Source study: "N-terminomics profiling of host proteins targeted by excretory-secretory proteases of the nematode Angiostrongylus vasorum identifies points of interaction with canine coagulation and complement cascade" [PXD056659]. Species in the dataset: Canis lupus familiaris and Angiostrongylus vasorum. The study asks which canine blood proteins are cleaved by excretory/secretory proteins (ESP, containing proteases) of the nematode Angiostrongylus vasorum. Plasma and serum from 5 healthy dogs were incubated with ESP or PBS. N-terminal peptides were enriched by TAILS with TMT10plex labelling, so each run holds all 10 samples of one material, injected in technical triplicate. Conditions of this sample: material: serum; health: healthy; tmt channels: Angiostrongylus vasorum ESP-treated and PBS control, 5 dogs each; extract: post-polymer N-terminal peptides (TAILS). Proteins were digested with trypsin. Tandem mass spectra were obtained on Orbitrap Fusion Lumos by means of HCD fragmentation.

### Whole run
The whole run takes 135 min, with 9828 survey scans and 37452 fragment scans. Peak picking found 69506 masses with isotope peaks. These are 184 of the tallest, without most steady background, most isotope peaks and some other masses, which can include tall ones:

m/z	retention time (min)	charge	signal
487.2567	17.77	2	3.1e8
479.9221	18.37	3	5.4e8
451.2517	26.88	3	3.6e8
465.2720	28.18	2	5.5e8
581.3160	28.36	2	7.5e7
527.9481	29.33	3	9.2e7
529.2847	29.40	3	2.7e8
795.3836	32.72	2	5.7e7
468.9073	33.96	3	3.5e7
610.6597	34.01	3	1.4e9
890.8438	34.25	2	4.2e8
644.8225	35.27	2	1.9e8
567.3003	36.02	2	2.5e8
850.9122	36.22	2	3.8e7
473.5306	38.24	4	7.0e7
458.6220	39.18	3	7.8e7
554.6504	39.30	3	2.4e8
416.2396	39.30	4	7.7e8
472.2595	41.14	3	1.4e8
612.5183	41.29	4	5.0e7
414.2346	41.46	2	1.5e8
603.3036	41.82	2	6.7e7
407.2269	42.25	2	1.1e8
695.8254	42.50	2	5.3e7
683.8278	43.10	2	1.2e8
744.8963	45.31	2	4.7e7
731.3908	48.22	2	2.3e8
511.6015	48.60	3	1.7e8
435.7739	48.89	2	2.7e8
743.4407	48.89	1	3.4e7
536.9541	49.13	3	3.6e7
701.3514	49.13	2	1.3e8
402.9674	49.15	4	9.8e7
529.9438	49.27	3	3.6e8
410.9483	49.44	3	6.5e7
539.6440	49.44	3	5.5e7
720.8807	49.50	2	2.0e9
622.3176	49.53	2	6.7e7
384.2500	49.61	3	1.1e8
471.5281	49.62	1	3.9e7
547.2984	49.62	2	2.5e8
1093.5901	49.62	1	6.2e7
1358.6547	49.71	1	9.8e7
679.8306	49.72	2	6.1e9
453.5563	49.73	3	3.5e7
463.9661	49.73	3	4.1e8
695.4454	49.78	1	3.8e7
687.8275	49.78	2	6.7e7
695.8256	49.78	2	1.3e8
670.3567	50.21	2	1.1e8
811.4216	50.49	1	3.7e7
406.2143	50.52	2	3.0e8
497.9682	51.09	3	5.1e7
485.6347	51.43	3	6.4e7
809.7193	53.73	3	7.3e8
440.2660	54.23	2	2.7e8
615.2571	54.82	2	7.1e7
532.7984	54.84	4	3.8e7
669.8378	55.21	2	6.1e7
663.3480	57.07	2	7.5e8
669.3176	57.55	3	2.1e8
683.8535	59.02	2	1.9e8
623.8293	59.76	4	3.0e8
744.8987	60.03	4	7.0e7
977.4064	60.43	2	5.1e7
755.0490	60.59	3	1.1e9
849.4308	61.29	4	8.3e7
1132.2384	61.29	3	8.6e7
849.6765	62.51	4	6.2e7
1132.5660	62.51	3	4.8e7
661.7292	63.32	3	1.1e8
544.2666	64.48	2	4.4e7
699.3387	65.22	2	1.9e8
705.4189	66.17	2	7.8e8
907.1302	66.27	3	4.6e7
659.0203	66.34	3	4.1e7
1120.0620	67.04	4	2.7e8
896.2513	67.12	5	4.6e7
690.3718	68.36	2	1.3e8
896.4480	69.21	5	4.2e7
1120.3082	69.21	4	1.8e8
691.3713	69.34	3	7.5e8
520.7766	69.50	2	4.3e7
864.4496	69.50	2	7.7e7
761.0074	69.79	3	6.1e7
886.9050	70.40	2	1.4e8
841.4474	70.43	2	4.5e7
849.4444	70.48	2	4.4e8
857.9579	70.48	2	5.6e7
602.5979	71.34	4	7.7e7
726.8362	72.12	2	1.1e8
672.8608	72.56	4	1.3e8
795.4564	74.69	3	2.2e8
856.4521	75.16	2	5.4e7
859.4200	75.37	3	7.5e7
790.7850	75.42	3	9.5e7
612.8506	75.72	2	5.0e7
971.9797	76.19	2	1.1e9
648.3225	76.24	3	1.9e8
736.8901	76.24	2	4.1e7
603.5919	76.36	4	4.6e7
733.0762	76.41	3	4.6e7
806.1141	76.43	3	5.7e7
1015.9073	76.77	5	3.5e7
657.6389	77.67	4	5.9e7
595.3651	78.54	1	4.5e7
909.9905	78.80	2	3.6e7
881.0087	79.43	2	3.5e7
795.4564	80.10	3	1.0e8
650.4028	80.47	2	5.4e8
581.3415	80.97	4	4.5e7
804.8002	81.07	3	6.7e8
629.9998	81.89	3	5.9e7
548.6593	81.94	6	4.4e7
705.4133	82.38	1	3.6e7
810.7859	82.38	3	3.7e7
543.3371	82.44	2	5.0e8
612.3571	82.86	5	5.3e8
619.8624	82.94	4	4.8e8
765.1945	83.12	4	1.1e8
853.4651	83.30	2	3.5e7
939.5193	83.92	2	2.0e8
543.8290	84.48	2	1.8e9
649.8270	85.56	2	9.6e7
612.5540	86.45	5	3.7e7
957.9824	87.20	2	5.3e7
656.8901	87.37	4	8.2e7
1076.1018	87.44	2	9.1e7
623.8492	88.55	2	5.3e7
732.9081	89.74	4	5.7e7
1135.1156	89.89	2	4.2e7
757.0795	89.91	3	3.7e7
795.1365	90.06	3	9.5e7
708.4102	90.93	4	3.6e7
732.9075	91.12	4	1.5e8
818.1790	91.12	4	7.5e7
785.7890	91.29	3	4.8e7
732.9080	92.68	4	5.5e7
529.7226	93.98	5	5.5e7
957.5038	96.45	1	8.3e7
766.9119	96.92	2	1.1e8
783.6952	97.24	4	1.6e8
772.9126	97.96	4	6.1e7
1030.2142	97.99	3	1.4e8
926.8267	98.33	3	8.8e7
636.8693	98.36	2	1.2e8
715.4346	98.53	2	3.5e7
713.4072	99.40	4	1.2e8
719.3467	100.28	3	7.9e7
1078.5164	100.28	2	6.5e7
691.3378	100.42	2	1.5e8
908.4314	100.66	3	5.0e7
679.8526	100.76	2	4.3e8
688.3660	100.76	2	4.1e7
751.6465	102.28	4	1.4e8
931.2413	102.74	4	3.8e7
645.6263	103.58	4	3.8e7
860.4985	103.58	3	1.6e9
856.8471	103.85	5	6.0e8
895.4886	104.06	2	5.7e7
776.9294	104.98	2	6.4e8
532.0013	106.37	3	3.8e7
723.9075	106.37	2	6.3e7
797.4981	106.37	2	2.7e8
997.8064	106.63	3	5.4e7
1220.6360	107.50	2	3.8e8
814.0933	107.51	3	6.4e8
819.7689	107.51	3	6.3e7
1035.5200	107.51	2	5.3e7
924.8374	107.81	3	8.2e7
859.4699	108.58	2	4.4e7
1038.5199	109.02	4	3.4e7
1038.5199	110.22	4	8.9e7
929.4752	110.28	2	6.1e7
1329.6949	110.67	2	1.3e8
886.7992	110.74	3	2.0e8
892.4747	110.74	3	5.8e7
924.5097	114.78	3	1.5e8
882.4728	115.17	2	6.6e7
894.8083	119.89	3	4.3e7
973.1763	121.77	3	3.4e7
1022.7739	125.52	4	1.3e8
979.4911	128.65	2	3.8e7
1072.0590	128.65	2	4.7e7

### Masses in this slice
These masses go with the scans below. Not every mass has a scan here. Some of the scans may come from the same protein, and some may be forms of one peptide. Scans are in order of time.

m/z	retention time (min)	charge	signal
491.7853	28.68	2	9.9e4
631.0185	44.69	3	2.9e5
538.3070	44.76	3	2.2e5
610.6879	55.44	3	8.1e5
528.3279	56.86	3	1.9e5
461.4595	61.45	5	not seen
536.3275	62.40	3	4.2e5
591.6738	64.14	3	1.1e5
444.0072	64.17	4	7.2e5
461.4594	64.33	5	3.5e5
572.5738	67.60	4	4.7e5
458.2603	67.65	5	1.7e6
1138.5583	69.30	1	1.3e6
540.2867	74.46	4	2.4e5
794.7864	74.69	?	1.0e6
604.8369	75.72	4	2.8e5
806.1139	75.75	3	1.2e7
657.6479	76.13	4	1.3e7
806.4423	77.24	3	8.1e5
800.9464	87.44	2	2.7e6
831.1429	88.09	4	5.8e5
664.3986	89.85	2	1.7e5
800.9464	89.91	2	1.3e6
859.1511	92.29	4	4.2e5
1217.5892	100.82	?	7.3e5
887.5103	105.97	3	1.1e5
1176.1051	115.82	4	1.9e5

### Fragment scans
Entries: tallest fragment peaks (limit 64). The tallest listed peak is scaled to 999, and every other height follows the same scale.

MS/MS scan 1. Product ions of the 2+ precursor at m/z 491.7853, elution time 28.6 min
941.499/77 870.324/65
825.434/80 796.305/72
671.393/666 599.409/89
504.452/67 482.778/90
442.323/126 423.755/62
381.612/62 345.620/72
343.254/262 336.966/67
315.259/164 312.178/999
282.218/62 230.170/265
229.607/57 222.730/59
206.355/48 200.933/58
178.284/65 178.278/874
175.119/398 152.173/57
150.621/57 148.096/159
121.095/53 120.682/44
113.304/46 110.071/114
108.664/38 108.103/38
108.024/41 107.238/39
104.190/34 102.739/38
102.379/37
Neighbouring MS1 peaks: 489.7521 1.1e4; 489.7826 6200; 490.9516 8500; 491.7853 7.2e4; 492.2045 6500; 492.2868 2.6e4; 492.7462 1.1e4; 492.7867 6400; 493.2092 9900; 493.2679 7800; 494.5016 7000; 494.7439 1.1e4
Candidate: (tmt)-LVGGDHR (high, 85%)
Source protein: Apoptosis inhibitor of macrophage (CD5L, W8VYQ1, Canis lupus)
Peak labels: 110.071 = imm H, 175.119 = y1+, 230.170 = intact tag, 312.178 = y2+, 315.259 = a1+, 343.254 = b1+, 442.323 = b2+, 482.778 = p-H2O++, 671.393 = b5+

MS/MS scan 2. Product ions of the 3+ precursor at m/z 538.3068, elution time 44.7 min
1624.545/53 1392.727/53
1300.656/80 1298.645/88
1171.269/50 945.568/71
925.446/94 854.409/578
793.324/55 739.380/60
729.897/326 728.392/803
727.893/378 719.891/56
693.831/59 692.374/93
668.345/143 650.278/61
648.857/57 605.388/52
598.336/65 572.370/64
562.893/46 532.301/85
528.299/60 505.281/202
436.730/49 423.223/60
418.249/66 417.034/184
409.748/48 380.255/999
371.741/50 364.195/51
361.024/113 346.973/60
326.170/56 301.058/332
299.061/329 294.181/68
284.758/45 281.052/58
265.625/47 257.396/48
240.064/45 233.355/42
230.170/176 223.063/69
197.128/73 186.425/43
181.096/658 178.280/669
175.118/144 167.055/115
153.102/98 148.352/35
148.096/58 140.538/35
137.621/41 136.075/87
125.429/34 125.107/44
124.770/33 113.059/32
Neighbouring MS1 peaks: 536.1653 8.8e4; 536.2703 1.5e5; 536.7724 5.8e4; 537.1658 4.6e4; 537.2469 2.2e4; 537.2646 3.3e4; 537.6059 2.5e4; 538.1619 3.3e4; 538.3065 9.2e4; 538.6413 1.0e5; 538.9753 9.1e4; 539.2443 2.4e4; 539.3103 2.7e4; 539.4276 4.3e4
Candidate: (tmt)-STSYADAVK(tmt)GR (very high, 99%)
Source protein: Ig-like domain-containing protein (A0A8C0Q6U1, Canis lupus)
Peak labels: 136.075 = imm Y, 175.118 = y1+, 230.170 = intact tag, 371.741 = y5-NH3++, 380.255 = y5++, 418.249 = b2+, 505.281 = b3+, 532.301 = p-H2O+++, 572.370 = y3-NH3+, 598.336 = y9++, 648.857 = y10++, 668.345 = b4+, 739.380 = b5+, 854.409 = b6+, 925.446 = b7+, 945.568 = y7+

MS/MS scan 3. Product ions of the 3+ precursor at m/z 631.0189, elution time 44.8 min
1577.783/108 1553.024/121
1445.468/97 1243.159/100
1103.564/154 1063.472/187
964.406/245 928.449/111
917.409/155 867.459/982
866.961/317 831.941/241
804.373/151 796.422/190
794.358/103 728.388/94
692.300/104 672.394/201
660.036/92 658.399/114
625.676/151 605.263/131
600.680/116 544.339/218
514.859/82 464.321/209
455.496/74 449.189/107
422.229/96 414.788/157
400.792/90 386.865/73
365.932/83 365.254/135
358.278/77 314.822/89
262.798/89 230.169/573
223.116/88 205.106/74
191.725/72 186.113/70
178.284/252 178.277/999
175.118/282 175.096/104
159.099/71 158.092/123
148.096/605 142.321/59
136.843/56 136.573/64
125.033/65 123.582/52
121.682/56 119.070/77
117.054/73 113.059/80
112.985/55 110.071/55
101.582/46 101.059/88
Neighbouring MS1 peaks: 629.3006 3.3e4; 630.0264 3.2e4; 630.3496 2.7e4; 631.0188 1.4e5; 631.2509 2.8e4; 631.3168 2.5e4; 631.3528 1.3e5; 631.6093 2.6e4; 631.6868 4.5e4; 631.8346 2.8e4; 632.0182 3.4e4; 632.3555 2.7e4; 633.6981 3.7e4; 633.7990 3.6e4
Candidate: (tmt)-AAK(tmt)VVC(cam)QQVGC(cam)GR (very high, 99%)
Source protein: Apoptosis inhibitor of macrophage (CD5L, W8VYQ1, Canis lupus)
Peak labels: 158.092 = y1-NH3+, 175.118 = y1+, 230.169 = intact tag, 365.254 = b3++, 414.788 = b4++, 449.189 = y4+, 464.321 = b5++, 544.339 = b6++, 672.394 = b8++, 804.373 = y7+, 964.406 = y8+, 1063.472 = y9+

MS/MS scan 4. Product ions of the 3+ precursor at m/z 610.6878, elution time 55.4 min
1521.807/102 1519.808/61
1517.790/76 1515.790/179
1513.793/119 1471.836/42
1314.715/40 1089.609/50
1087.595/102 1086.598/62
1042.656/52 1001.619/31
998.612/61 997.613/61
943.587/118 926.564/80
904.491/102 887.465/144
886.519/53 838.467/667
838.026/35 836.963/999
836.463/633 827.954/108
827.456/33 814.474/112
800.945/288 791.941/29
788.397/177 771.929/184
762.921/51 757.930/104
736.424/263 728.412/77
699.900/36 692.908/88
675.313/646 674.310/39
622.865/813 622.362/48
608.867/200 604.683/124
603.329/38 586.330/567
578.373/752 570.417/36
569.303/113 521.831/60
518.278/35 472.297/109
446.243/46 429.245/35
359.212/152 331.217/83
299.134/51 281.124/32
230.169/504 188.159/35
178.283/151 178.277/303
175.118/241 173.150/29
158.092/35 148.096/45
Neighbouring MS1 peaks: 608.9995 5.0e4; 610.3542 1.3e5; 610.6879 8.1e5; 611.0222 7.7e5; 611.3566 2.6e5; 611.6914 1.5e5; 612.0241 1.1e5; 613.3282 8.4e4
Candidate: (tmt)-ESGGDLVK(tmt)PGGSLR (moderate, 80%); alternatively (tmt)-ESGGDLVK(tmt)PGGSIR (very low, 15%)
The sequence fits with Ile and with Leu.
Source protein: Ig-like domain-containing protein (A0A8C0Q6U1, Canis lupus)
Peak labels for the leading candidate: 158.092 = y1-NH3+, 175.118 = y1+, 230.169 = intact tag, 299.134 = int. PGGS, 331.217 = a1+, 359.212 = b1+, 446.243 = b2+, 472.297 = y7++, 521.831 = y8++, 569.303 = y6-NH3+, 570.417 = int. LVK(tmt), 578.373 = y9++, 586.330 = y6+, 604.683 = p-H2O+++, 622.865 = b8++, 675.313 = b5+, 692.908 = y12++, 699.900 = b10++, 728.412 = b11++, 736.424 = y13++, 762.921 = b12-H2O++, 771.929 = b12++, 788.397 = b6+, 887.465 = b7+, 926.564 = y7-NH3+, 943.587 = y7+, 1042.656 = y8+, 1471.836 = y13+

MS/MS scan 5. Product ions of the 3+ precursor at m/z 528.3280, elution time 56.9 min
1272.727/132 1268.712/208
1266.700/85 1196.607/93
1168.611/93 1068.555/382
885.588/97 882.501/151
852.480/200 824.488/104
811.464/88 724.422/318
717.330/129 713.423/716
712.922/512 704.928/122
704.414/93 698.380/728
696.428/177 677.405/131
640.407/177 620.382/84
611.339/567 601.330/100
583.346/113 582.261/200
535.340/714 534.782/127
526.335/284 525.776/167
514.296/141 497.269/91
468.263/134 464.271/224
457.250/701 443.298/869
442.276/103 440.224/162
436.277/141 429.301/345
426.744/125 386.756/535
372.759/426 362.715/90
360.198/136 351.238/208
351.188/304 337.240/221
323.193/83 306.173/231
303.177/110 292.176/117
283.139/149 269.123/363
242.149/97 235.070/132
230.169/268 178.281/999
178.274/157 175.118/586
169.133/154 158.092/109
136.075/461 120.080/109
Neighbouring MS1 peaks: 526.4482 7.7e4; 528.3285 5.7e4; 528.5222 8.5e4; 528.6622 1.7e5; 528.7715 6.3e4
Candidate: (tmt)-NK(tmt)ALPSPIER (very high, 99%)
Source protein: Ig-like domain-containing protein (A0A8C0Q6U1, Canis lupus)
Peak labels: 158.092 = y1-NH3+, 175.118 = y1+, 230.169 = intact tag, 351.238 = b2++, 386.756 = b3++, 443.298 = b4++, 497.269 = y4-NH3+, 514.296 = y4+, 526.335 = b6-H2O++, 535.340 = b6++, 601.330 = y5+, 620.382 = y9++, 640.407 = b8++, 698.380 = y6+, 704.928 = b9++, 811.464 = y7+, 882.501 = y8+, 885.588 = b4+

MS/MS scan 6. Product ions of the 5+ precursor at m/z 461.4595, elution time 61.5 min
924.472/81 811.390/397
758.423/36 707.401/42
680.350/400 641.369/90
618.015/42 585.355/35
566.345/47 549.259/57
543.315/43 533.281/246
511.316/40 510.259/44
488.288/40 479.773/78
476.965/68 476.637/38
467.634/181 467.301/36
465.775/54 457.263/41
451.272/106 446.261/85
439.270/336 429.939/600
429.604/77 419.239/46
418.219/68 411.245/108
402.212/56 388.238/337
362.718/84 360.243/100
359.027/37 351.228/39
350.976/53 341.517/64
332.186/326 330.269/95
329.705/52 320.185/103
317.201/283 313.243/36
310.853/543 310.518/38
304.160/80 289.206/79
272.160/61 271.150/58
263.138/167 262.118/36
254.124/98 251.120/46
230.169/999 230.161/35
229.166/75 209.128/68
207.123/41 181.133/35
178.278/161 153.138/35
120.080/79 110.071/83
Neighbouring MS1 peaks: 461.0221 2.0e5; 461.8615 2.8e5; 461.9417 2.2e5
Candidate: (tmt)-SAPM(ox)RPHK(tmt)IMFNRPF (very high, 98%)
Source protein: Serpin family A member 5 (A0A8C0N618, Canis lupus)
Peak labels: 110.071 = imm H, 120.080 = imm F, 230.169 = intact tag, 263.138 = y2+, 289.206 = a1+, 317.201 = b1+, 341.517 = b7+++, 360.243 = a2+, 388.238 = b2+, 402.212 = y3-NH3+, 418.219 = int. FNR, 419.239 = y3+, 533.281 = y4+, 549.259 = int. MFNR, 641.369 = y8++, 680.350 = y5+, 758.423 = y10++, 811.390 = y6+, 924.472 = y7+

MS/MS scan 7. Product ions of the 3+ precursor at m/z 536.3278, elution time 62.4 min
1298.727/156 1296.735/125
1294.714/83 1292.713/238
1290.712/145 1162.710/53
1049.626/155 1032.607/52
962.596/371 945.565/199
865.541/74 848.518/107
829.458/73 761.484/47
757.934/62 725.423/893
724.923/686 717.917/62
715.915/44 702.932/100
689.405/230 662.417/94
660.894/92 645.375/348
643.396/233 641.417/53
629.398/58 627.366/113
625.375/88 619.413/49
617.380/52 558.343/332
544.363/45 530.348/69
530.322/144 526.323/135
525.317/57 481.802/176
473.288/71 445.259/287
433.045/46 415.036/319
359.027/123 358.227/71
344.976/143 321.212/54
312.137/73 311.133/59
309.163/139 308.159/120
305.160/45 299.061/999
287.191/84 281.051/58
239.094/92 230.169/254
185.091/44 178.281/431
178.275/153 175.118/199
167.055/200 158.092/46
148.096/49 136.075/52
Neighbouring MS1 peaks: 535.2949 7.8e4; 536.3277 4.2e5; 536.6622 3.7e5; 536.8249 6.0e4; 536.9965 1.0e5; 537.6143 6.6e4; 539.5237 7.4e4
Candidate: (tmt)-GASLSPSVK(tmt)FR (very high, 99%)
Source protein: Apoptosis inhibitor of macrophage (CD5L, W8VYQ1, Canis lupus)
Peak labels: 158.092 = y1-NH3+, 175.118 = y1+, 230.169 = intact tag, 287.191 = b1+, 305.160 = y2-NH3+, 358.227 = b2+, 445.259 = b3+, 473.288 = y6-NH3++, 481.802 = y6++, 525.317 = y7++, 530.322 = p-H2O+++, 530.348 = a4+, 544.363 = int. SVK(tmt), 558.343 = b4+, 617.380 = a5+, 625.375 = y9++, 627.366 = b5-H2O+, 641.417 = int. PSVK(tmt), 643.396 = b9++, 645.375 = b5+, 660.894 = y10++, 662.417 = y3-NH3+, 761.484 = y4-NH3+, 829.458 = b7+, 848.518 = y5-NH3+, 865.541 = y5+, 945.565 = y6-NH3+, 962.596 = y6+, 1032.607 = y7-NH3+, 1049.626 = y7+, 1162.710 = y8+

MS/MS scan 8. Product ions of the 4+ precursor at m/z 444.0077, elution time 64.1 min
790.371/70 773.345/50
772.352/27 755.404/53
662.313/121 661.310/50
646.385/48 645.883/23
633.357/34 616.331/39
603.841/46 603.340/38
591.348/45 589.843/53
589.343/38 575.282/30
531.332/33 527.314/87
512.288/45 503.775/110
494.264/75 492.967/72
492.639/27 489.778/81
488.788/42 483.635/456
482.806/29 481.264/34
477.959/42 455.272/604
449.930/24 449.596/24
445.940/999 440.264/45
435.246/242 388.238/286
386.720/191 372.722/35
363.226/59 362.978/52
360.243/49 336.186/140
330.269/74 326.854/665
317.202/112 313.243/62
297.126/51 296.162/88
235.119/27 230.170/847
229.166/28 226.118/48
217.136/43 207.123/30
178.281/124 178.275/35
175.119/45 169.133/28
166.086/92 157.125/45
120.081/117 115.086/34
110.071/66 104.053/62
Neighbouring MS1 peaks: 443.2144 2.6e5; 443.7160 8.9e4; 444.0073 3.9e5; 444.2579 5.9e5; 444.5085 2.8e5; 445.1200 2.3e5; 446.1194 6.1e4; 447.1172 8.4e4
Candidate: (tmt)-SAPMRPHK(tmt)IMF (very high, 99%)
Source protein: Serpin family A member 5 (A0A8C0N618, Canis lupus)
Peak labels: 104.053 = imm M, 110.071 = imm H, 120.081 = imm F, 166.086 = y1+, 230.170 = intact tag, 297.126 = y2+, 317.202 = b1+, 336.186 = b7+++, 360.243 = a2+, 386.720 = b5++, 388.238 = b2+, 435.246 = b6++, 455.272 = b8+++, 492.967 = b9+++, 503.775 = b7++, 616.331 = b4+, 755.404 = b5-NH3+

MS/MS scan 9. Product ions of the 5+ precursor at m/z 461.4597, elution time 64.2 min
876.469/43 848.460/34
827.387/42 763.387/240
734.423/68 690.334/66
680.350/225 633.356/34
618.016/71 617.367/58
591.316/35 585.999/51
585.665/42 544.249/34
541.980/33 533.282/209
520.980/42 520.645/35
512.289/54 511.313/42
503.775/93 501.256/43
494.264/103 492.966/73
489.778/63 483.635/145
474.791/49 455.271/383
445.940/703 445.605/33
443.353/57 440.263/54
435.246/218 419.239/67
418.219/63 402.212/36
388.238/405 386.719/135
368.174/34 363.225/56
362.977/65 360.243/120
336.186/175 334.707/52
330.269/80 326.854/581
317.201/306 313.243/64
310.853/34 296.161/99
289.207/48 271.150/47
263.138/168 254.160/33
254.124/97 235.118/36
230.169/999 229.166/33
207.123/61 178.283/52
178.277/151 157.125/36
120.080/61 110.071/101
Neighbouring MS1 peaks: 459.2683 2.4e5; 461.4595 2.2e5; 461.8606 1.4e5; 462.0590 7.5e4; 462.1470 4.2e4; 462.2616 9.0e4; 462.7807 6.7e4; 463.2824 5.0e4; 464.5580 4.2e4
Same precursor as scan 6, but 3 min later. A modification may sit on another residue here, which would move the fragments between the two sites. Shared peaks include scan 6's b1+, b2+, y2+, y3+, y4+ and y5+.
Candidate: (tmt)-SAPMRPHK(tmt)IM(ox)FNRPF (very high, 99%)
Source protein: Serpin family A member 5 (A0A8C0N618, Canis lupus)
Peak labels: 110.071 = imm H, 120.080 = imm F, 230.169 = intact tag, 263.138 = y2+, 289.207 = a1+, 317.201 = b1+, 336.186 = b7+++, 360.243 = a2+, 386.719 = b5++, 388.238 = b2+, 402.212 = y3-NH3+, 418.219 = int. FNR, 419.239 = y3+, 435.246 = b6++, 455.271 = b8+++, 492.966 = b9+++, 503.775 = b7++, 533.282 = y4+, 541.980 = b10+++, 680.350 = y5+, 763.387 = y6-CH4SO+, 827.387 = y6+, 876.469 = y7-CH4SO+

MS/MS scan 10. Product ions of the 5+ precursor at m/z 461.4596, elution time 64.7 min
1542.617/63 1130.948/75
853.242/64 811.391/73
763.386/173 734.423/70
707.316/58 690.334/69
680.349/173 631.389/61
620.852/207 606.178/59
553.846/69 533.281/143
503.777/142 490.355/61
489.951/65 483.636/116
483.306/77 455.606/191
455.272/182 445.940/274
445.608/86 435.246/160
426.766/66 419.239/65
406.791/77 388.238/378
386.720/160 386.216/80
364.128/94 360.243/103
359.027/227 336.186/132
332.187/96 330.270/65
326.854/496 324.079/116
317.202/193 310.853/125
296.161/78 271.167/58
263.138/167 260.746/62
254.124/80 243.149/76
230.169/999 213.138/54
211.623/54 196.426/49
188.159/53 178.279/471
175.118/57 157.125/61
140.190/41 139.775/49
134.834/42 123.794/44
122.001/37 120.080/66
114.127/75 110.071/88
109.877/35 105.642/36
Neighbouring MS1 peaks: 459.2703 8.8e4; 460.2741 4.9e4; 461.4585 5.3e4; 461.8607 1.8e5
Same precursor as scan 6, but 3 min later. A modification may sit on another residue here, which would move the fragments between the two sites. The peaks in common include that scan's b1+, b2+, y2+, y3+, y4+ and y5+.
Candidate: (tmt)-SAPMRPHK(tmt)IM(ox)FNRPF (high, 95%)
Source protein: Serpin family A member 5 (A0A8C0N618, Canis lupus)
Peak labels: 110.071 = imm H, 120.080 = imm F, 230.169 = intact tag, 263.138 = y2+, 317.202 = b1+, 336.186 = b7+++, 360.243 = a2+, 386.720 = b5++, 388.238 = b2+, 419.239 = y3+, 435.246 = b6++, 455.272 = b8+++, 455.606 = b8+++ isotope, 503.777 = b7++, 533.281 = y4+, 680.349 = y5+, 763.386 = y6-CH4SO+

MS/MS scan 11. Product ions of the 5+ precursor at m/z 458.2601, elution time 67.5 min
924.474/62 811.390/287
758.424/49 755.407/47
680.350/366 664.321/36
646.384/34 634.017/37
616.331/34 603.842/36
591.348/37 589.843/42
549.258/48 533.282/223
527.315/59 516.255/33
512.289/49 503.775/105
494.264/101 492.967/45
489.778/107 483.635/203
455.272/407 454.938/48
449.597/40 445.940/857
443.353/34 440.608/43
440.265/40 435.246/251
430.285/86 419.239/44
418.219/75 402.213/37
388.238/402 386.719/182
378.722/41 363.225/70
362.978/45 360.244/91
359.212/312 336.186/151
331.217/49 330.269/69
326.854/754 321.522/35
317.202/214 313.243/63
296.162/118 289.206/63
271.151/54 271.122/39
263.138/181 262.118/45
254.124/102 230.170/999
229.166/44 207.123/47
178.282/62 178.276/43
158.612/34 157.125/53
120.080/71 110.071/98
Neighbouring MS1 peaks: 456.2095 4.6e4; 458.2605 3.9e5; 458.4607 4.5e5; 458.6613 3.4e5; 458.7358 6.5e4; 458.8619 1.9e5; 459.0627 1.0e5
Compared with scan 6, the neutral mass is about 16.00 Da lighter. The peaks in common include scan 6's b2+, y2+, y3+, y4+, y5+, y6+, y7+ and y10++. Moved by the same mass, divided by the ion's charge: scan 6's b7+++ to 336.186.
Candidate: (tmt)-SAPMRPHK(tmt)IMFNRPF (very high, 99%)
Source protein: Serpin family A member 5 (A0A8C0N618, Canis lupus)
Peak labels: 110.071 = imm H, 120.080 = imm F, 230.170 = intact tag, 262.118 = int. FN, 263.138 = y2+, 271.151 = int. NR, 289.206 = a1+, 317.202 = b1+, 336.186 = b7+++, 360.244 = a2+, 386.719 = b5++, 388.238 = b2+, 402.213 = y3-NH3+, 418.219 = int. FNR, 419.239 = y3+, 435.246 = b6++, 455.272 = b8+++, 492.967 = b9+++, 503.775 = b7++, 516.255 = y4-NH3+, 533.282 = y4+, 549.258 = int. MFNR, 616.331 = b4+, 634.017 = y13+++, 680.350 = y5+, 755.407 = b5-NH3+, 758.424 = y10++, 811.390 = y6+, 924.474 = y7+

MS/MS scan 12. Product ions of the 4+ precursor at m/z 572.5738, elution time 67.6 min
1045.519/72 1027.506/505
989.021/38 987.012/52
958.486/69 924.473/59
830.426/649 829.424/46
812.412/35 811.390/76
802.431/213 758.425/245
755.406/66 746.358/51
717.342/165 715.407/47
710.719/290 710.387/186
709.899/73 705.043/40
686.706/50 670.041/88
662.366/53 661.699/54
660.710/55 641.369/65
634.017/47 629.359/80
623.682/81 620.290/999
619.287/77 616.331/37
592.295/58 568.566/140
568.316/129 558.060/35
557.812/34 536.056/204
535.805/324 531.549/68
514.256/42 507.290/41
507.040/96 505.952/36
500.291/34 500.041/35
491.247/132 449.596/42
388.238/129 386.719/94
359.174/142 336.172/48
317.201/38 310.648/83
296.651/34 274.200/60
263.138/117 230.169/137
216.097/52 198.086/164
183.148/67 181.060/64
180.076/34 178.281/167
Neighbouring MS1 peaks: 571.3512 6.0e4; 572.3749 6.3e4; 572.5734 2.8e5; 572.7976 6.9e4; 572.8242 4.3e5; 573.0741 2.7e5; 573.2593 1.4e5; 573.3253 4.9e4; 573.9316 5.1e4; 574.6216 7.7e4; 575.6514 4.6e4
Same neutral mass as scan 11, in a different charge state and at about the same time. Recurring here: that scan's b2+, b4+, b5++, y2+, y6+, y7+, y10++ and y13+++.
Candidate: (tmt)-SAPMRPHK(tmt)IMFNRPF (very high, 99%)
Source protein: Serpin family A member 5 (A0A8C0N618, Canis lupus)
Peak labels: 230.169 = intact tag, 263.138 = y2+, 317.201 = b1+, 386.719 = b5++, 388.238 = b2+, 505.952 = y10+++, 568.316 = p-NH3++++, 568.566 = p-NH3++++ isotope, 616.331 = b4+, 623.682 = b12+++, 634.017 = y13+++, 641.369 = y8++, 709.899 = y9++, 755.406 = b5-NH3+, 758.425 = y10++, 811.390 = y6+, 924.473 = y7+

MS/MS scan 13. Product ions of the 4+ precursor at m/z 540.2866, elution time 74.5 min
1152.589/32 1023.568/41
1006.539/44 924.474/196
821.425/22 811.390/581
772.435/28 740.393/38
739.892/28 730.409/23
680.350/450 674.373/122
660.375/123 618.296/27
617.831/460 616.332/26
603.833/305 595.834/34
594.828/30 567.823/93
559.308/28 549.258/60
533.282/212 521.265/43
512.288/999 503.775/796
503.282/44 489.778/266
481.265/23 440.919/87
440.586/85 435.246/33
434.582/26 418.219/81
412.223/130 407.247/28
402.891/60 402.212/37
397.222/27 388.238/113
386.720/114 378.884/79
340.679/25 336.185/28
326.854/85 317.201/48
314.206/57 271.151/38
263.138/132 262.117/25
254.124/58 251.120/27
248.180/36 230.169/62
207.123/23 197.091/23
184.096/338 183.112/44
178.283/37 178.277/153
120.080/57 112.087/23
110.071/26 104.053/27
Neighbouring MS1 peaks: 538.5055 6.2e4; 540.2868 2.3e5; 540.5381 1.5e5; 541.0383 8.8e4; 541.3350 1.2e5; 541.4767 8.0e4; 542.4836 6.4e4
Against scan 11, the neutral mass is about 129.15 Da lighter. The peaks in common include that scan's b6++, b7++, b7+++, y2+, y4+, y5+, y6+ and y7+. Shifted by that mass, divided by the ion's charge: scan 11's b8+++ to 412.223.
Candidate: (tmt)-SAPMRPHK(succ)IMFNRPF (high, 90%)
Source protein: Serpin family A member 5 (A0A8C0N618, Canis lupus)
Peak labels: 104.053 = imm M, 110.071 = imm H, 112.087 = imm R-NH3, 120.080 = imm F, 230.169 = intact tag, 262.117 = int. FN, 263.138 = y2+, 271.151 = int. NR, 317.201 = b1+, 336.185 = b7+++, 340.679 = y5++, 386.720 = b5++, 388.238 = b2+, 402.212 = y3-NH3+, 412.223 = b8+++, 418.219 = int. FNR, 435.246 = b6++, 503.775 = b7++, 533.282 = y4+, 549.258 = int. MFNR, 616.332 = b4+, 617.831 = b8++, 674.373 = b9++, 680.350 = y5+, 739.892 = b10++, 740.393 = b10++ isotope, 772.435 = b5+, 811.390 = y6+, 924.474 = y7+, 1006.539 = b7+, 1152.589 = y8+

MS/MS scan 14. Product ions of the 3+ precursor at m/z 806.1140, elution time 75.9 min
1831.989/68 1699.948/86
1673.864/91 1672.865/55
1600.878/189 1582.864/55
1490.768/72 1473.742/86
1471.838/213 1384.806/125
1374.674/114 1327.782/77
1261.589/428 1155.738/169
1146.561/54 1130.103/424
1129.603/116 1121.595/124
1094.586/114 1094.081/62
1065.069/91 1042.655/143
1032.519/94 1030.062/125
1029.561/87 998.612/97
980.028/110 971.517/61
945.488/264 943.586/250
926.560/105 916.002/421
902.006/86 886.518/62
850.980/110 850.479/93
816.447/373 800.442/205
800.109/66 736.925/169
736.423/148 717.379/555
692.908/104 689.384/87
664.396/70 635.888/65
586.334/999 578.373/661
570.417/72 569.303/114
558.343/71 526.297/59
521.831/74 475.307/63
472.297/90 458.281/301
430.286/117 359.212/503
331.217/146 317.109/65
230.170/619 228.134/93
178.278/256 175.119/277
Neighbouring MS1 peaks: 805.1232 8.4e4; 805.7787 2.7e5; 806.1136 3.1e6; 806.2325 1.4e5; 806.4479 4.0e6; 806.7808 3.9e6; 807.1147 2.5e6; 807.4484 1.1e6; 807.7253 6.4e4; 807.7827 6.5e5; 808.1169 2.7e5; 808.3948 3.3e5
Candidate: (tmt)-EVQMVESGGDLVK(tmt)PGGSLR (very high, 99%)
Source protein: a variant or close relative of Ig-like domain-containing protein (A0A8C0Q6U1, Canis lupus)
Peak labels: 175.119 = y1+, 228.134 = int. VQ, 230.170 = intact tag, 317.109 = int. SGGD, 331.217 = a1+, 359.212 = b1+, 430.286 = a2+, 458.281 = b2+, 472.297 = y7++, 521.831 = y8++, 558.343 = a3+, 570.417 = int. LVK(tmt), 578.373 = y9++, 586.334 = b3+, 635.888 = y10++, 664.396 = y11++, 689.384 = a4+, 692.908 = y12++, 717.379 = b4+, 736.423 = y13++, 736.925 = y13++ isotope, 800.109 = p-H2O+++, 800.442 = p-NH3+++, 816.447 = b5+, 850.479 = y15++, 850.980 = y15++ isotope, 916.002 = b13++, 926.560 = y7-NH3+, 943.586 = y7+, 945.488 = b6+, 971.517 = y17-NH3++, 980.028 = y17++, 1029.561 = y18++, 1030.062 = y18++ isotope, 1032.519 = b7+, 1042.655 = y8+, 1065.069 = b17++, 1146.561 = b9+, 1155.738 = y9+, 1261.589 = b10+, 1327.782 = y11+, 1374.674 = b11+, 1384.806 = y12+, 1471.838 = y13+, 1473.742 = b12+, 1582.864 = y14-H2O+, 1600.878 = y14+, 1699.948 = y15+

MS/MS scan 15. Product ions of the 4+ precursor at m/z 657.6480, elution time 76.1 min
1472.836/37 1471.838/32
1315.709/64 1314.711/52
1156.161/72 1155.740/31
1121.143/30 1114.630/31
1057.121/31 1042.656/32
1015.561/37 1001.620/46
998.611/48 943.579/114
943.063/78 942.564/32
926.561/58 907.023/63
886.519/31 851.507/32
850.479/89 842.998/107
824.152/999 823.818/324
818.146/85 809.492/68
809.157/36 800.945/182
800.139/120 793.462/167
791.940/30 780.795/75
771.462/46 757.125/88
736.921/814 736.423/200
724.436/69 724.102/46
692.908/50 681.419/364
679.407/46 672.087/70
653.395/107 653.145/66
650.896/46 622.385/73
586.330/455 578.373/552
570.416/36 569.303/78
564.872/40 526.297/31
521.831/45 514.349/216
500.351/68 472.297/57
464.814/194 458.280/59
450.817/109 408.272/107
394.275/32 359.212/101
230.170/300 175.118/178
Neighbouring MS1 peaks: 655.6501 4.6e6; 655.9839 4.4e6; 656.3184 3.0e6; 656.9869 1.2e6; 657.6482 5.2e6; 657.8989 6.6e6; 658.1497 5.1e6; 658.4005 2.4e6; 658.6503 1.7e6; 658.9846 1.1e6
Candidate: (tmt)-EVK(tmt)LVESGGDLVK(tmt)PGGSLR (low, 50%); alternatively (tmt)-EVK(tmt)LVESGGDLVK(tmt)PGGSIR (low, 50%)
The sequence fits with Ile and with Leu.
Source protein: Ig heavy chain V region MOO (P01785, Canis lupus)
Peak labels for the leading candidate: 175.118 = y1+, 230.170 = intact tag, 359.212 = b1+, 408.272 = b3++, 458.280 = b2+, 464.814 = b4++, 472.297 = y7++, 514.349 = b5++, 521.831 = y8++, 569.303 = y6-NH3+, 570.416 = int. VK(tmt)L, 578.373 = y9++, 586.330 = y6+, 622.385 = b7++, 650.896 = b8++, 653.145 = p-H2O++++, 653.395 = p-NH3++++, 679.407 = b9++, 681.419 = b13+++, 692.908 = y12++, 724.102 = y17+++, 724.436 = y17+++ isotope, 736.423 = y13++, 736.921 = b10++, 757.125 = y18+++, 780.795 = b17+++, 791.940 = y14-H2O++, 793.462 = b11++, 800.945 = y14++, 842.998 = b12++, 850.479 = y15++, 907.023 = y16++, 926.561 = y7-NH3+, 943.579 = y7+, 1042.656 = y8+, 1155.740 = y9+, 1471.838 = y13+, 1472.836 = b10+

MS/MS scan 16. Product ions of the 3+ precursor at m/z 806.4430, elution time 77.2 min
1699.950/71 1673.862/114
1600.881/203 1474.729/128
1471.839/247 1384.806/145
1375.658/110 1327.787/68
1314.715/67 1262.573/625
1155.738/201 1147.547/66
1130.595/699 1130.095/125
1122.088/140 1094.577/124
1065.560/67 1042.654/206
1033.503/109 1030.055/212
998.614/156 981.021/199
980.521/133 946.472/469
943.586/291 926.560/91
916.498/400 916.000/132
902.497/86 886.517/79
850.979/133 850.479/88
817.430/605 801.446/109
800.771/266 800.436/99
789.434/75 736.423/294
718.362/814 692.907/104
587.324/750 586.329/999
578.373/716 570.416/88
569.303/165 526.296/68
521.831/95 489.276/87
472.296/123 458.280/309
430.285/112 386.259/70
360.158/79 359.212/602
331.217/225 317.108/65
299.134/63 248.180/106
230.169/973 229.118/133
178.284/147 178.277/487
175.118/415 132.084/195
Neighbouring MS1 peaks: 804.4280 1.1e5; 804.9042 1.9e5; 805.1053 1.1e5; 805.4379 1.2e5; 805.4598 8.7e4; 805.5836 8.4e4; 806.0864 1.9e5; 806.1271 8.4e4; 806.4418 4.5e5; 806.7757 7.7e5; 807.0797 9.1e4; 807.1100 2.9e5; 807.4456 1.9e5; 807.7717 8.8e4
Compared with scan 14, the neutral mass is about 0.99 Da heavier. Shared peaks include that scan's y11+, y12+, y12++, y13+, y13++, y14+, y15+ and y15++. Shifted by that mass: scan 14's b3+ to 587.324, b4+ to 718.362, b5+ to 817.430, b6+ to 946.472, b7+ to 1033.503.
Candidate: (tmt)-EVQ(deam)MVESGGDLVK(tmt)PGGSLR (very high, 99%)
Source protein: a variant or close relative of Ig-like domain-containing protein (A0A8C0Q6U1, Canis lupus)
Peak labels: 175.118 = y1+, 229.118 = int. VQ(deam), 230.169 = intact tag, 299.134 = int. PGGS, 317.108 = int. SGGD, 331.217 = a1+, 359.212 = b1+, 360.158 = int. VQ(deam)M, 430.285 = a2+, 458.280 = b2+, 472.296 = y7++, 489.276 = y5+, 521.831 = y8++, 570.416 = int. LVK(tmt), 578.373 = y9++, 586.329 = y6+, 587.324 = b3+, 692.907 = y12++, 718.362 = b4+, 736.423 = y13++, 789.434 = a5+, 800.436 = p-H2O+++, 800.771 = p-NH3+++, 817.430 = b5+, 850.479 = y15++, 850.979 = y15++ isotope, 916.000 = y16++, 916.498 = b13++, 926.560 = y7-NH3+, 943.586 = y7+, 946.472 = b6+, 980.521 = y17++, 981.021 = y17++ isotope, 1030.055 = y18++, 1033.503 = b7+, 1042.654 = y8+, 1065.560 = b17++, 1147.547 = b9+, 1155.738 = y9+, 1262.573 = b10+, 1327.787 = y11+, 1375.658 = b11+, 1384.806 = y12+, 1471.839 = y13+, 1474.729 = b12+, 1600.881 = y14+, 1699.950 = y15+

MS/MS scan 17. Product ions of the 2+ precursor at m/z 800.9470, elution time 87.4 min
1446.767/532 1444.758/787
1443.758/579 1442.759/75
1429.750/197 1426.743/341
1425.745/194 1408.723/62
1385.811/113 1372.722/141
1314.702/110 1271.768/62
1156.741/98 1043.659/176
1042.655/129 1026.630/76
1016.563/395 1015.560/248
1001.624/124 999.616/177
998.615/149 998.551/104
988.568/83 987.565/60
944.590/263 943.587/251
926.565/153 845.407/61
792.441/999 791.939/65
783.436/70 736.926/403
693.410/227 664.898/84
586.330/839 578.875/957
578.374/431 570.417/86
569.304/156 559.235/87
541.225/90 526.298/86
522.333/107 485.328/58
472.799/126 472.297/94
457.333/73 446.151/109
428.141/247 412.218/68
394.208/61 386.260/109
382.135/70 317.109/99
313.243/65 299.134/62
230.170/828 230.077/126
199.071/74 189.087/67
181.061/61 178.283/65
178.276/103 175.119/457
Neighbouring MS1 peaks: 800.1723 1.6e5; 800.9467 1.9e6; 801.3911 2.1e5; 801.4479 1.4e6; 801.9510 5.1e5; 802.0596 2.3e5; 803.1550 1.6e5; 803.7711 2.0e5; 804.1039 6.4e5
Candidate: (ac)-SSGGDLVK(tmt)PGGSLR (high, 90%)
Source protein: a variant or close relative of Ig-like domain-containing protein (A0A8C0Q6U1, Canis lupus)
Peak labels: 175.119 = y1+, 189.087 = a2+, 199.071 = b2-H2O+, 230.077 = int. GGD, 230.170 = intact tag, 299.134 = int. PGGS, 317.109 = int. SGGD, 412.218 = int. PGGSL, 428.141 = b5-H2O+, 446.151 = b5+, 472.297 = y7++, 541.225 = b6-H2O+, 559.235 = b6+, 569.304 = y6-NH3+, 570.417 = int. LVK(tmt), 578.374 = y9++, 586.330 = y6+, 791.939 = p-H2O++, 926.565 = y7-NH3+, 943.587 = y7+, 944.590 = y7+ isotope, 987.565 = a8+, 1015.560 = b8+, 1042.655 = y8+

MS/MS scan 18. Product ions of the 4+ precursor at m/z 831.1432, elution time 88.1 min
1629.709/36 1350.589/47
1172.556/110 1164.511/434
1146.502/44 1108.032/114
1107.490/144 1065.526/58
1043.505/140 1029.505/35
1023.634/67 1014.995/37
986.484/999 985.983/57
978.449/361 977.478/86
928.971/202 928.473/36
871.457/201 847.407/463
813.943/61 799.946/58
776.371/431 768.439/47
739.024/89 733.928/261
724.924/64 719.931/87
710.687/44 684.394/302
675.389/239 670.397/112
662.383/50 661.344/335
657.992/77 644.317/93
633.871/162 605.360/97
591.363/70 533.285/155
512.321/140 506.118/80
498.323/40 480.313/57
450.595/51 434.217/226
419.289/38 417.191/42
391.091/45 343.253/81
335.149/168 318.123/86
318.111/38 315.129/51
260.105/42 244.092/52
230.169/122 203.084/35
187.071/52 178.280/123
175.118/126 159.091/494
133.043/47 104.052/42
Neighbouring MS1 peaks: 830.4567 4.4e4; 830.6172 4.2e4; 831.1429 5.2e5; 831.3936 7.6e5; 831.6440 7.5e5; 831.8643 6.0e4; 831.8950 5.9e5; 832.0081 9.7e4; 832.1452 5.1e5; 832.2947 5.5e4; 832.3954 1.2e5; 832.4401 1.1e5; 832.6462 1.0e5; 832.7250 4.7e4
Candidate: (tmt)-LHK(tmt)GEWGTVC(cam)DDDWGEMADQVVC(cam)R (very high, 99%)
Source protein: Apoptosis inhibitor of macrophage (CD5L, W8VYQ1, Canis lupus)
Peak labels: 104.052 = imm M, 133.043 = imm C(cam), 159.091 = imm W, 175.118 = y1+, 187.071 = int. GE, 203.084 = int. MA, 230.169 = intact tag, 244.092 = int. DQ, 260.105 = int. VC(cam), 315.129 = int. ADQ, 318.111 = int. GEM, 318.123 = y2-NH3+, 335.149 = y2+, 343.253 = b1+, 391.091 = int. C(cam)DD, 417.191 = y3-NH3+, 419.289 = b3++, 434.217 = y3+, 480.313 = b2+, 506.118 = int. C(cam)DDD, 512.321 = b5++, 533.285 = y4+, 605.360 = b6++, 633.871 = b7++, 644.317 = y5-NH3+, 657.992 = b13+++, 661.344 = y5+, 675.389 = b8-H2O++, 684.394 = b8++, 724.924 = b9-H2O++, 733.928 = b9++, 739.024 = b15+++, 776.371 = y6+, 813.943 = b10++, 847.407 = y7+, 871.457 = b11++, 928.971 = b12++, 977.478 = b13-H2O++, 978.449 = y8+, 986.484 = b13++, 1023.634 = b5+, 1107.490 = y9+, 1108.032 = b15++, 1146.502 = y10-H2O+, 1164.511 = y10+, 1172.556 = b16++, 1350.589 = y11+

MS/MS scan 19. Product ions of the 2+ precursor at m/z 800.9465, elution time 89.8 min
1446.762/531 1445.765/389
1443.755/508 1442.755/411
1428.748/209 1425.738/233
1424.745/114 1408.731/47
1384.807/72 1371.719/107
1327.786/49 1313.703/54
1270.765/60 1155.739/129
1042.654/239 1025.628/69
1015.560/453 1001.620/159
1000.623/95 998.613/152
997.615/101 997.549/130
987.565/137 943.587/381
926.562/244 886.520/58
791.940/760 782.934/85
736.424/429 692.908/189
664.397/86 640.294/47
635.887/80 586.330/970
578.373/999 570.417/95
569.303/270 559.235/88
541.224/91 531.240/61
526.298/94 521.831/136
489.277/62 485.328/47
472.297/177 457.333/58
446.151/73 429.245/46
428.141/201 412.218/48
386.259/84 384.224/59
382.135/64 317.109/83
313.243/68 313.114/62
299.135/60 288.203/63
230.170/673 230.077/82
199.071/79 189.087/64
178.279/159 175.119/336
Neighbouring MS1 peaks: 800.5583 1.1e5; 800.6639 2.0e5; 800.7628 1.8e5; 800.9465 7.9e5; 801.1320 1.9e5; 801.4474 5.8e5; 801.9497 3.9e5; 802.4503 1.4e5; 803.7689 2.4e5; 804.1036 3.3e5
Same precursor as scan 17, but 2 min later. The peaks in common include scan 17's b6+, b8+, y1+, y6+, y7+, y7++, y8+ and y9++.
Candidate: (ac)-SSGGDLVK(tmt)PGGSLR (very high, 99%)
Source protein: a variant or close relative of Ig-like domain-containing protein (A0A8C0Q6U1, Canis lupus)
Peak labels: 175.119 = y1+, 189.087 = a2+, 199.071 = b2-H2O+, 230.077 = int. GGD, 230.170 = intact tag, 288.203 = y2+, 299.135 = int. PGGS, 313.114 = b4-H2O+, 317.109 = int. SGGD, 412.218 = int. PGGSL, 428.141 = b5-H2O+, 446.151 = b5+, 457.333 = int. VK(tmt), 472.297 = y7++, 489.277 = y5+, 521.831 = y8++, 531.240 = a6+, 541.224 = b6-H2O+, 559.235 = b6+, 569.303 = y6-NH3+, 570.417 = int. LVK(tmt), 578.373 = y9++, 586.330 = y6+, 635.887 = y10++, 640.294 = b7-H2O+, 664.397 = y11++, 692.908 = y12++, 736.424 = y13++, 791.940 = p-H2O++, 926.562 = y7-NH3+, 943.587 = y7+, 987.565 = a8+, 997.549 = b8-H2O+, 1015.560 = b8+, 1025.628 = y8-NH3+, 1042.654 = y8+, 1155.739 = y9+, 1270.765 = y10+, 1327.786 = y11+, 1384.807 = y12+

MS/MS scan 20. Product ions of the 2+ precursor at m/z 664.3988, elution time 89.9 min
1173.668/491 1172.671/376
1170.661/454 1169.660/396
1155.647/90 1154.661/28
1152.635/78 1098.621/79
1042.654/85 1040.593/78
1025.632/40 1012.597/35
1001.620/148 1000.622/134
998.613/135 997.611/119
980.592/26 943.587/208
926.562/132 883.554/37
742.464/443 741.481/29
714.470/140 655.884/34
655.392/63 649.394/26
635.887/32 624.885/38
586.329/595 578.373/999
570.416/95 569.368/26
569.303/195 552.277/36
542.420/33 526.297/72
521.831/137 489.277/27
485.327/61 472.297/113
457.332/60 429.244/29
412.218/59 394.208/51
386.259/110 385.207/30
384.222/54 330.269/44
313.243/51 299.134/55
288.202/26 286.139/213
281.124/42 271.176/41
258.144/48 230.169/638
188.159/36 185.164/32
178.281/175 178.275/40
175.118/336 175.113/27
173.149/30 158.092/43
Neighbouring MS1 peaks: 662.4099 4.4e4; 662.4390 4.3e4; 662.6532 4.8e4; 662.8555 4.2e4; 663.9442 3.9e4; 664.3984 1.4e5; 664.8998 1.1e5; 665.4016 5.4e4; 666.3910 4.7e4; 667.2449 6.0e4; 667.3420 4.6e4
Relative to scan 14, the neutral mass is about 1088.54 Da lighter. Shared peaks include that scan's y1+, y7+, y7++, y8+, y8++, y9++ and y10++. Moved by the same mass: scan 14's b11+ to 286.139 (b3+ here), b12+ to 385.207 (b4+ here).
Candidate: GDLVK(tmt)PGGSLR (moderate, 80%); alternatively GDLVK(tmt)PGGSIR (very low, 15%)
The sequence fits with Ile and with Leu.
Source protein: Ig-like domain-containing protein (A0A8C0Q6U1, Canis lupus)
Peak labels for the leading candidate: 158.092 = y1-NH3+, 175.118 = y1+, 230.169 = intact tag, 258.144 = a3+, 271.176 = y2-NH3+, 286.139 = b3+, 288.202 = y2+, 299.134 = int. PGGS, 385.207 = b4+, 412.218 = int. PGGSL, 457.332 = int. VK(tmt), 472.297 = y7++, 489.277 = y5+, 521.831 = y8++, 569.303 = y6-NH3+, 569.368 = y9-H2O++, 570.416 = int. LVK(tmt), 578.373 = y9++, 586.329 = y6+, 635.887 = y10++, 655.392 = p-H2O++, 655.884 = p-NH3++, 714.470 = a5+, 742.464 = b5+, 926.562 = y7-NH3+, 943.587 = y7+, 1012.597 = a9+, 1025.632 = y8-NH3+, 1040.593 = b9+, 1042.654 = y8+

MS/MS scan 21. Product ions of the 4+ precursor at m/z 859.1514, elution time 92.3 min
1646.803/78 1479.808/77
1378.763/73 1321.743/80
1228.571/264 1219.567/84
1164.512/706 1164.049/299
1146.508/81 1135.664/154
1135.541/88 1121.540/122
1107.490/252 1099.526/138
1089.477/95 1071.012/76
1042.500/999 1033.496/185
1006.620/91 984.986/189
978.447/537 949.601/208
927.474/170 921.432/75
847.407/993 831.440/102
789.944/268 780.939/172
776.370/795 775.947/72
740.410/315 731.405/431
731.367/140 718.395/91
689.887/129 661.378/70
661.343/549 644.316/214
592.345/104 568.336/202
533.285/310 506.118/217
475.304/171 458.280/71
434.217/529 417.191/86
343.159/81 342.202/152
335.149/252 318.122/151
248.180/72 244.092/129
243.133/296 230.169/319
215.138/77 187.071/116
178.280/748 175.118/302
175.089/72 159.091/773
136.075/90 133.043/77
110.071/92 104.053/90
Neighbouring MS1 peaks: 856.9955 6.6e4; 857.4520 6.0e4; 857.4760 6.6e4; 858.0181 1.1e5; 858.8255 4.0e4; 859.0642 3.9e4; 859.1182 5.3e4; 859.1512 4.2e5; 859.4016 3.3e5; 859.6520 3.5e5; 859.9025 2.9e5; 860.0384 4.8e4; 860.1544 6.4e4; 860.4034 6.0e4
Relative to scan 18, the neutral mass is about 112.03 Da heavier. The peaks in common include that scan's y3+, y4+, y5+, y6+, y7+, y8+, y9+ and y10+. Shifted by that mass, divided by the ion's charge: that scan's b2+ to 592.345 (b5+ here), b3++ to 475.304 (b6++ here), b5+ to 1135.664 (b8+ here), b5++ to 568.336 (b8++ here), b6++ to 661.378 (b9++ here).
Candidate: LEVLHK(tmt)GEWGTVC(cam)DDDWGEMADQVVC(cam)R (very high, 99%)
Source protein: Apoptosis inhibitor of macrophage (CD5L, W8VYQ1, Canis lupus)
Peak labels: 104.053 = imm M, 110.071 = imm H, 133.043 = imm C(cam), 159.091 = imm W, 175.118 = y1+, 187.071 = int. GE, 215.138 = a2+, 230.169 = intact tag, 243.133 = b2+, 244.092 = int. DQ, 318.122 = y2-NH3+, 335.149 = y2+, 342.202 = b3+, 343.159 = int. DQV, 417.191 = y3-NH3+, 434.217 = y3+, 475.304 = b6++, 506.118 = int. C(cam)DDD, 533.285 = y4+, 568.336 = b8++, 592.345 = b5+, 644.316 = y5-NH3+, 661.343 = y5+, 661.378 = b9++, 689.887 = b10++, 731.405 = b11-H2O++, 740.410 = b11++, 776.370 = y6+, 780.939 = b12-H2O++, 789.944 = b12++, 847.407 = y7+, 927.474 = b14++, 949.601 = b6+, 978.447 = y8+, 984.986 = b15++, 1006.620 = b7+, 1033.496 = b16-H2O++, 1042.500 = b16++, 1089.477 = y9-H2O+, 1107.490 = y9+, 1135.541 = b17++, 1135.664 = b8+, 1146.508 = y10-H2O+, 1164.049 = b18++, 1164.512 = y10+, 1219.567 = b19-H2O++, 1228.571 = b19++, 1321.743 = b9+, 1378.763 = b10+, 1479.808 = b11+

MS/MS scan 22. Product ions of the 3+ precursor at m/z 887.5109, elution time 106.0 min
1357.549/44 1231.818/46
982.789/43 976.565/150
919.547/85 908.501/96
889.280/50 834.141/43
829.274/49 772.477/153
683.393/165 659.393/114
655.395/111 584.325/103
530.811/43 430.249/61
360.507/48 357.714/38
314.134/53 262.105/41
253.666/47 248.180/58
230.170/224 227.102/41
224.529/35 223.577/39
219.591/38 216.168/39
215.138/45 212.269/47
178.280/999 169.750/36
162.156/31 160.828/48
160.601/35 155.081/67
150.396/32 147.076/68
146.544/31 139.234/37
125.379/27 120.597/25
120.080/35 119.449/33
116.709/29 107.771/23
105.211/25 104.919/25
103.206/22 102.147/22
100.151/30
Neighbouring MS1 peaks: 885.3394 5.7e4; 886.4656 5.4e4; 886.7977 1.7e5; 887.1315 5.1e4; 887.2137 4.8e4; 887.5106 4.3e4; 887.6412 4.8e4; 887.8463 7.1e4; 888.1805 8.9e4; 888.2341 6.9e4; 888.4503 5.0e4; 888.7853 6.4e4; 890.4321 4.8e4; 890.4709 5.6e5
Candidate: (tmt)-ALSGTLFGPPTQQQQK(tmt)IFIQ (high, 85%)
Source protein: Apoptosis inhibitor of macrophage (CD5L, W8VYQ1, Canis lupus)
Peak labels: 120.080 = imm F, 147.076 = y1+, 230.170 = intact tag, 659.393 = b5+, 772.477 = b6+, 919.547 = b7+, 976.565 = b8+

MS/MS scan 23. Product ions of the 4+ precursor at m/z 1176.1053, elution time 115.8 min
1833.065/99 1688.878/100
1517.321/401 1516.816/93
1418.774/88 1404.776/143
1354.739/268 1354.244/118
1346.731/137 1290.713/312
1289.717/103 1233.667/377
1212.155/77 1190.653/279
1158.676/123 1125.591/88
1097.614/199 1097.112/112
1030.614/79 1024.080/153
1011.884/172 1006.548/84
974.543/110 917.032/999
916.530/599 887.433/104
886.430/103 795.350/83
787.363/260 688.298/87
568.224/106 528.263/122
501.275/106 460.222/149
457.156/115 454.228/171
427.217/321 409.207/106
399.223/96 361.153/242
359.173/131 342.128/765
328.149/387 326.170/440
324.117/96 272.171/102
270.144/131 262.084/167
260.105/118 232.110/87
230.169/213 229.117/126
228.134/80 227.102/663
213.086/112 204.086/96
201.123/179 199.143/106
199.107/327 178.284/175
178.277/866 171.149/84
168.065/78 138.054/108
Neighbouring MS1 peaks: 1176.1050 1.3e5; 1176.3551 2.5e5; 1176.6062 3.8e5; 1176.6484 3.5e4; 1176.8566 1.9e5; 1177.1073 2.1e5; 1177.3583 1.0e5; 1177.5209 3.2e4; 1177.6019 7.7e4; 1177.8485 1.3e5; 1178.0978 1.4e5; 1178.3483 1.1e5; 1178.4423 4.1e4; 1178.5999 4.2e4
Candidate: TPEVTC(cam)VVVDLDPEDPEVQISWFVDGK(tmt)QMQTAK(tmt)TQPR (high, 90%)
Source protein: Ig-like domain-containing protein (A0A8C0Q6U1, Canis lupus)
Peak labels: 199.107 = b2+, 230.169 = intact tag, 272.171 = y2+, 324.117 = int. DPE-H2O, 326.170 = int. PEV, 328.149 = b3+, 342.128 = int. DPE, 359.173 = int. C(cam)VV, 361.153 = int. VTC(cam), 399.223 = a4+, 409.207 = b4-H2O+, 427.217 = b4+, 454.228 = int. PEVQ, 457.156 = int. DPED, 460.222 = int. VTC(cam)V, 501.275 = y4+, 528.263 = b5+, 568.224 = int. PEDPE, 688.298 = b6+, 787.363 = b7+, 886.430 = b8+, 887.433 = b8+ isotope, 916.530 = y12++, 917.032 = y12++ isotope, 1030.614 = y7+, 1097.112 = y15++, 1097.614 = y15++ isotope, 1158.676 = y8+, 1233.667 = y17++, 1289.717 = y9+, 1354.244 = y19++, 1354.739 = y19++ isotope, 1516.816 = y22++

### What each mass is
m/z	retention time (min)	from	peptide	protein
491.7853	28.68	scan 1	(tmt)-LVGGDHR	CD5L
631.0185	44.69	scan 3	(tmt)-AAK(tmt)VVC(cam)QQVGC(cam)GR	CD5L
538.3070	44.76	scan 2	(tmt)-STSYADAVK(tmt)GR	Ig-like domain-containing protein (A0A8C0Q6U1)
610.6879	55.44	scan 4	(tmt)-ESGGDLVK(tmt)PGGSLR (I or L uncertain)	Ig-like domain-containing protein (A0A8C0Q6U1)
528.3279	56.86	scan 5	(tmt)-NK(tmt)ALPSPIER	Ig-like domain-containing protein (A0A8C0Q6U1)
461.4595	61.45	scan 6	(tmt)-SAPM(ox)RPHK(tmt)IMFNRPF	Serpin family A member 5 (A0A8C0N618)
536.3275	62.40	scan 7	(tmt)-GASLSPSVK(tmt)FR	CD5L
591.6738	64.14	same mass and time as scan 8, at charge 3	(tmt)-SAPMRPHK(tmt)IMF	Serpin family A member 5 (A0A8C0N618)
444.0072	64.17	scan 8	(tmt)-SAPMRPHK(tmt)IMF	Serpin family A member 5 (A0A8C0N618)
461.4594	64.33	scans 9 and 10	(tmt)-SAPMRPHK(tmt)IM(ox)FNRPF	Serpin family A member 5 (A0A8C0N618)
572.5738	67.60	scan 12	(tmt)-SAPMRPHK(tmt)IMFNRPF	Serpin family A member 5 (A0A8C0N618)
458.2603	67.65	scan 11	(tmt)-SAPMRPHK(tmt)IMFNRPF	Serpin family A member 5 (A0A8C0N618)
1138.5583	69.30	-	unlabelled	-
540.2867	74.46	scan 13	(tmt)-SAPMRPHK(succ)IMFNRPF	Serpin family A member 5 (A0A8C0N618)
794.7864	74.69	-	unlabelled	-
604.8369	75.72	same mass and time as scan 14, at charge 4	(tmt)-EVQMVESGGDLVK(tmt)PGGSLR	a variant or close relative of Ig-like domain-containing protein (A0A8C0Q6U1)
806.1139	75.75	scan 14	(tmt)-EVQMVESGGDLVK(tmt)PGGSLR	a variant or close relative of Ig-like domain-containing protein (A0A8C0Q6U1)
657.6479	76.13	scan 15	(tmt)-EVK(tmt)LVESGGDLVK(tmt)PGGSLR (I or L uncertain)	Ig heavy chain V region MOO (P01785)
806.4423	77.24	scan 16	(tmt)-EVQ(deam)MVESGGDLVK(tmt)PGGSLR	a variant or close relative of Ig-like domain-containing protein (A0A8C0Q6U1)
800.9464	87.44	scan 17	(ac)-SSGGDLVK(tmt)PGGSLR	a variant or close relative of Ig-like domain-containing protein (A0A8C0Q6U1)
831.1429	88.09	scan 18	(tmt)-LHK(tmt)GEWGTVC(cam)DDDWGEMADQVVC(cam)R	CD5L
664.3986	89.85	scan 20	GDLVK(tmt)PGGSLR (I or L uncertain)	Ig-like domain-containing protein (A0A8C0Q6U1)
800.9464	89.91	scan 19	(ac)-SSGGDLVK(tmt)PGGSLR	a variant or close relative of Ig-like domain-containing protein (A0A8C0Q6U1)
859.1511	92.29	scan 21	LEVLHK(tmt)GEWGTVC(cam)DDDWGEMADQVVC(cam)R	CD5L
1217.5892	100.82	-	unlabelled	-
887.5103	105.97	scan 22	(tmt)-ALSGTLFGPPTQQQQK(tmt)IFIQ	CD5L
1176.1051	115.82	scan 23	TPEVTC(cam)VVVDLDPEDPEVQISWFVDGK(tmt)QMQTAK(tmt)TQPR	Ig-like domain-containing protein (A0A8C0Q6U1)

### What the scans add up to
- Scans 1, 3, 7, 18, 21 and 22: 6 peptides of Apoptosis inhibitor of macrophage (CD5L, W8VYQ1, Canis lupus). These scans cover residues 26-32, 73-92, 163-175, 249-275 and 280-290 of its 340 residues.
- Scans 2, 4, 5, 14, 16, 17, 19, 20 and 23: 7 peptides of Ig-like domain-containing protein (A0A8C0Q6U1, Canis lupus) or of its close relatives.
- Scans 6, 8, 9, 10, 11, 12 and 13: 2 peptides of Serpin family A member 5 (A0A8C0N618, Canis lupus). These scans cover residues 475-489 of its 509 residues.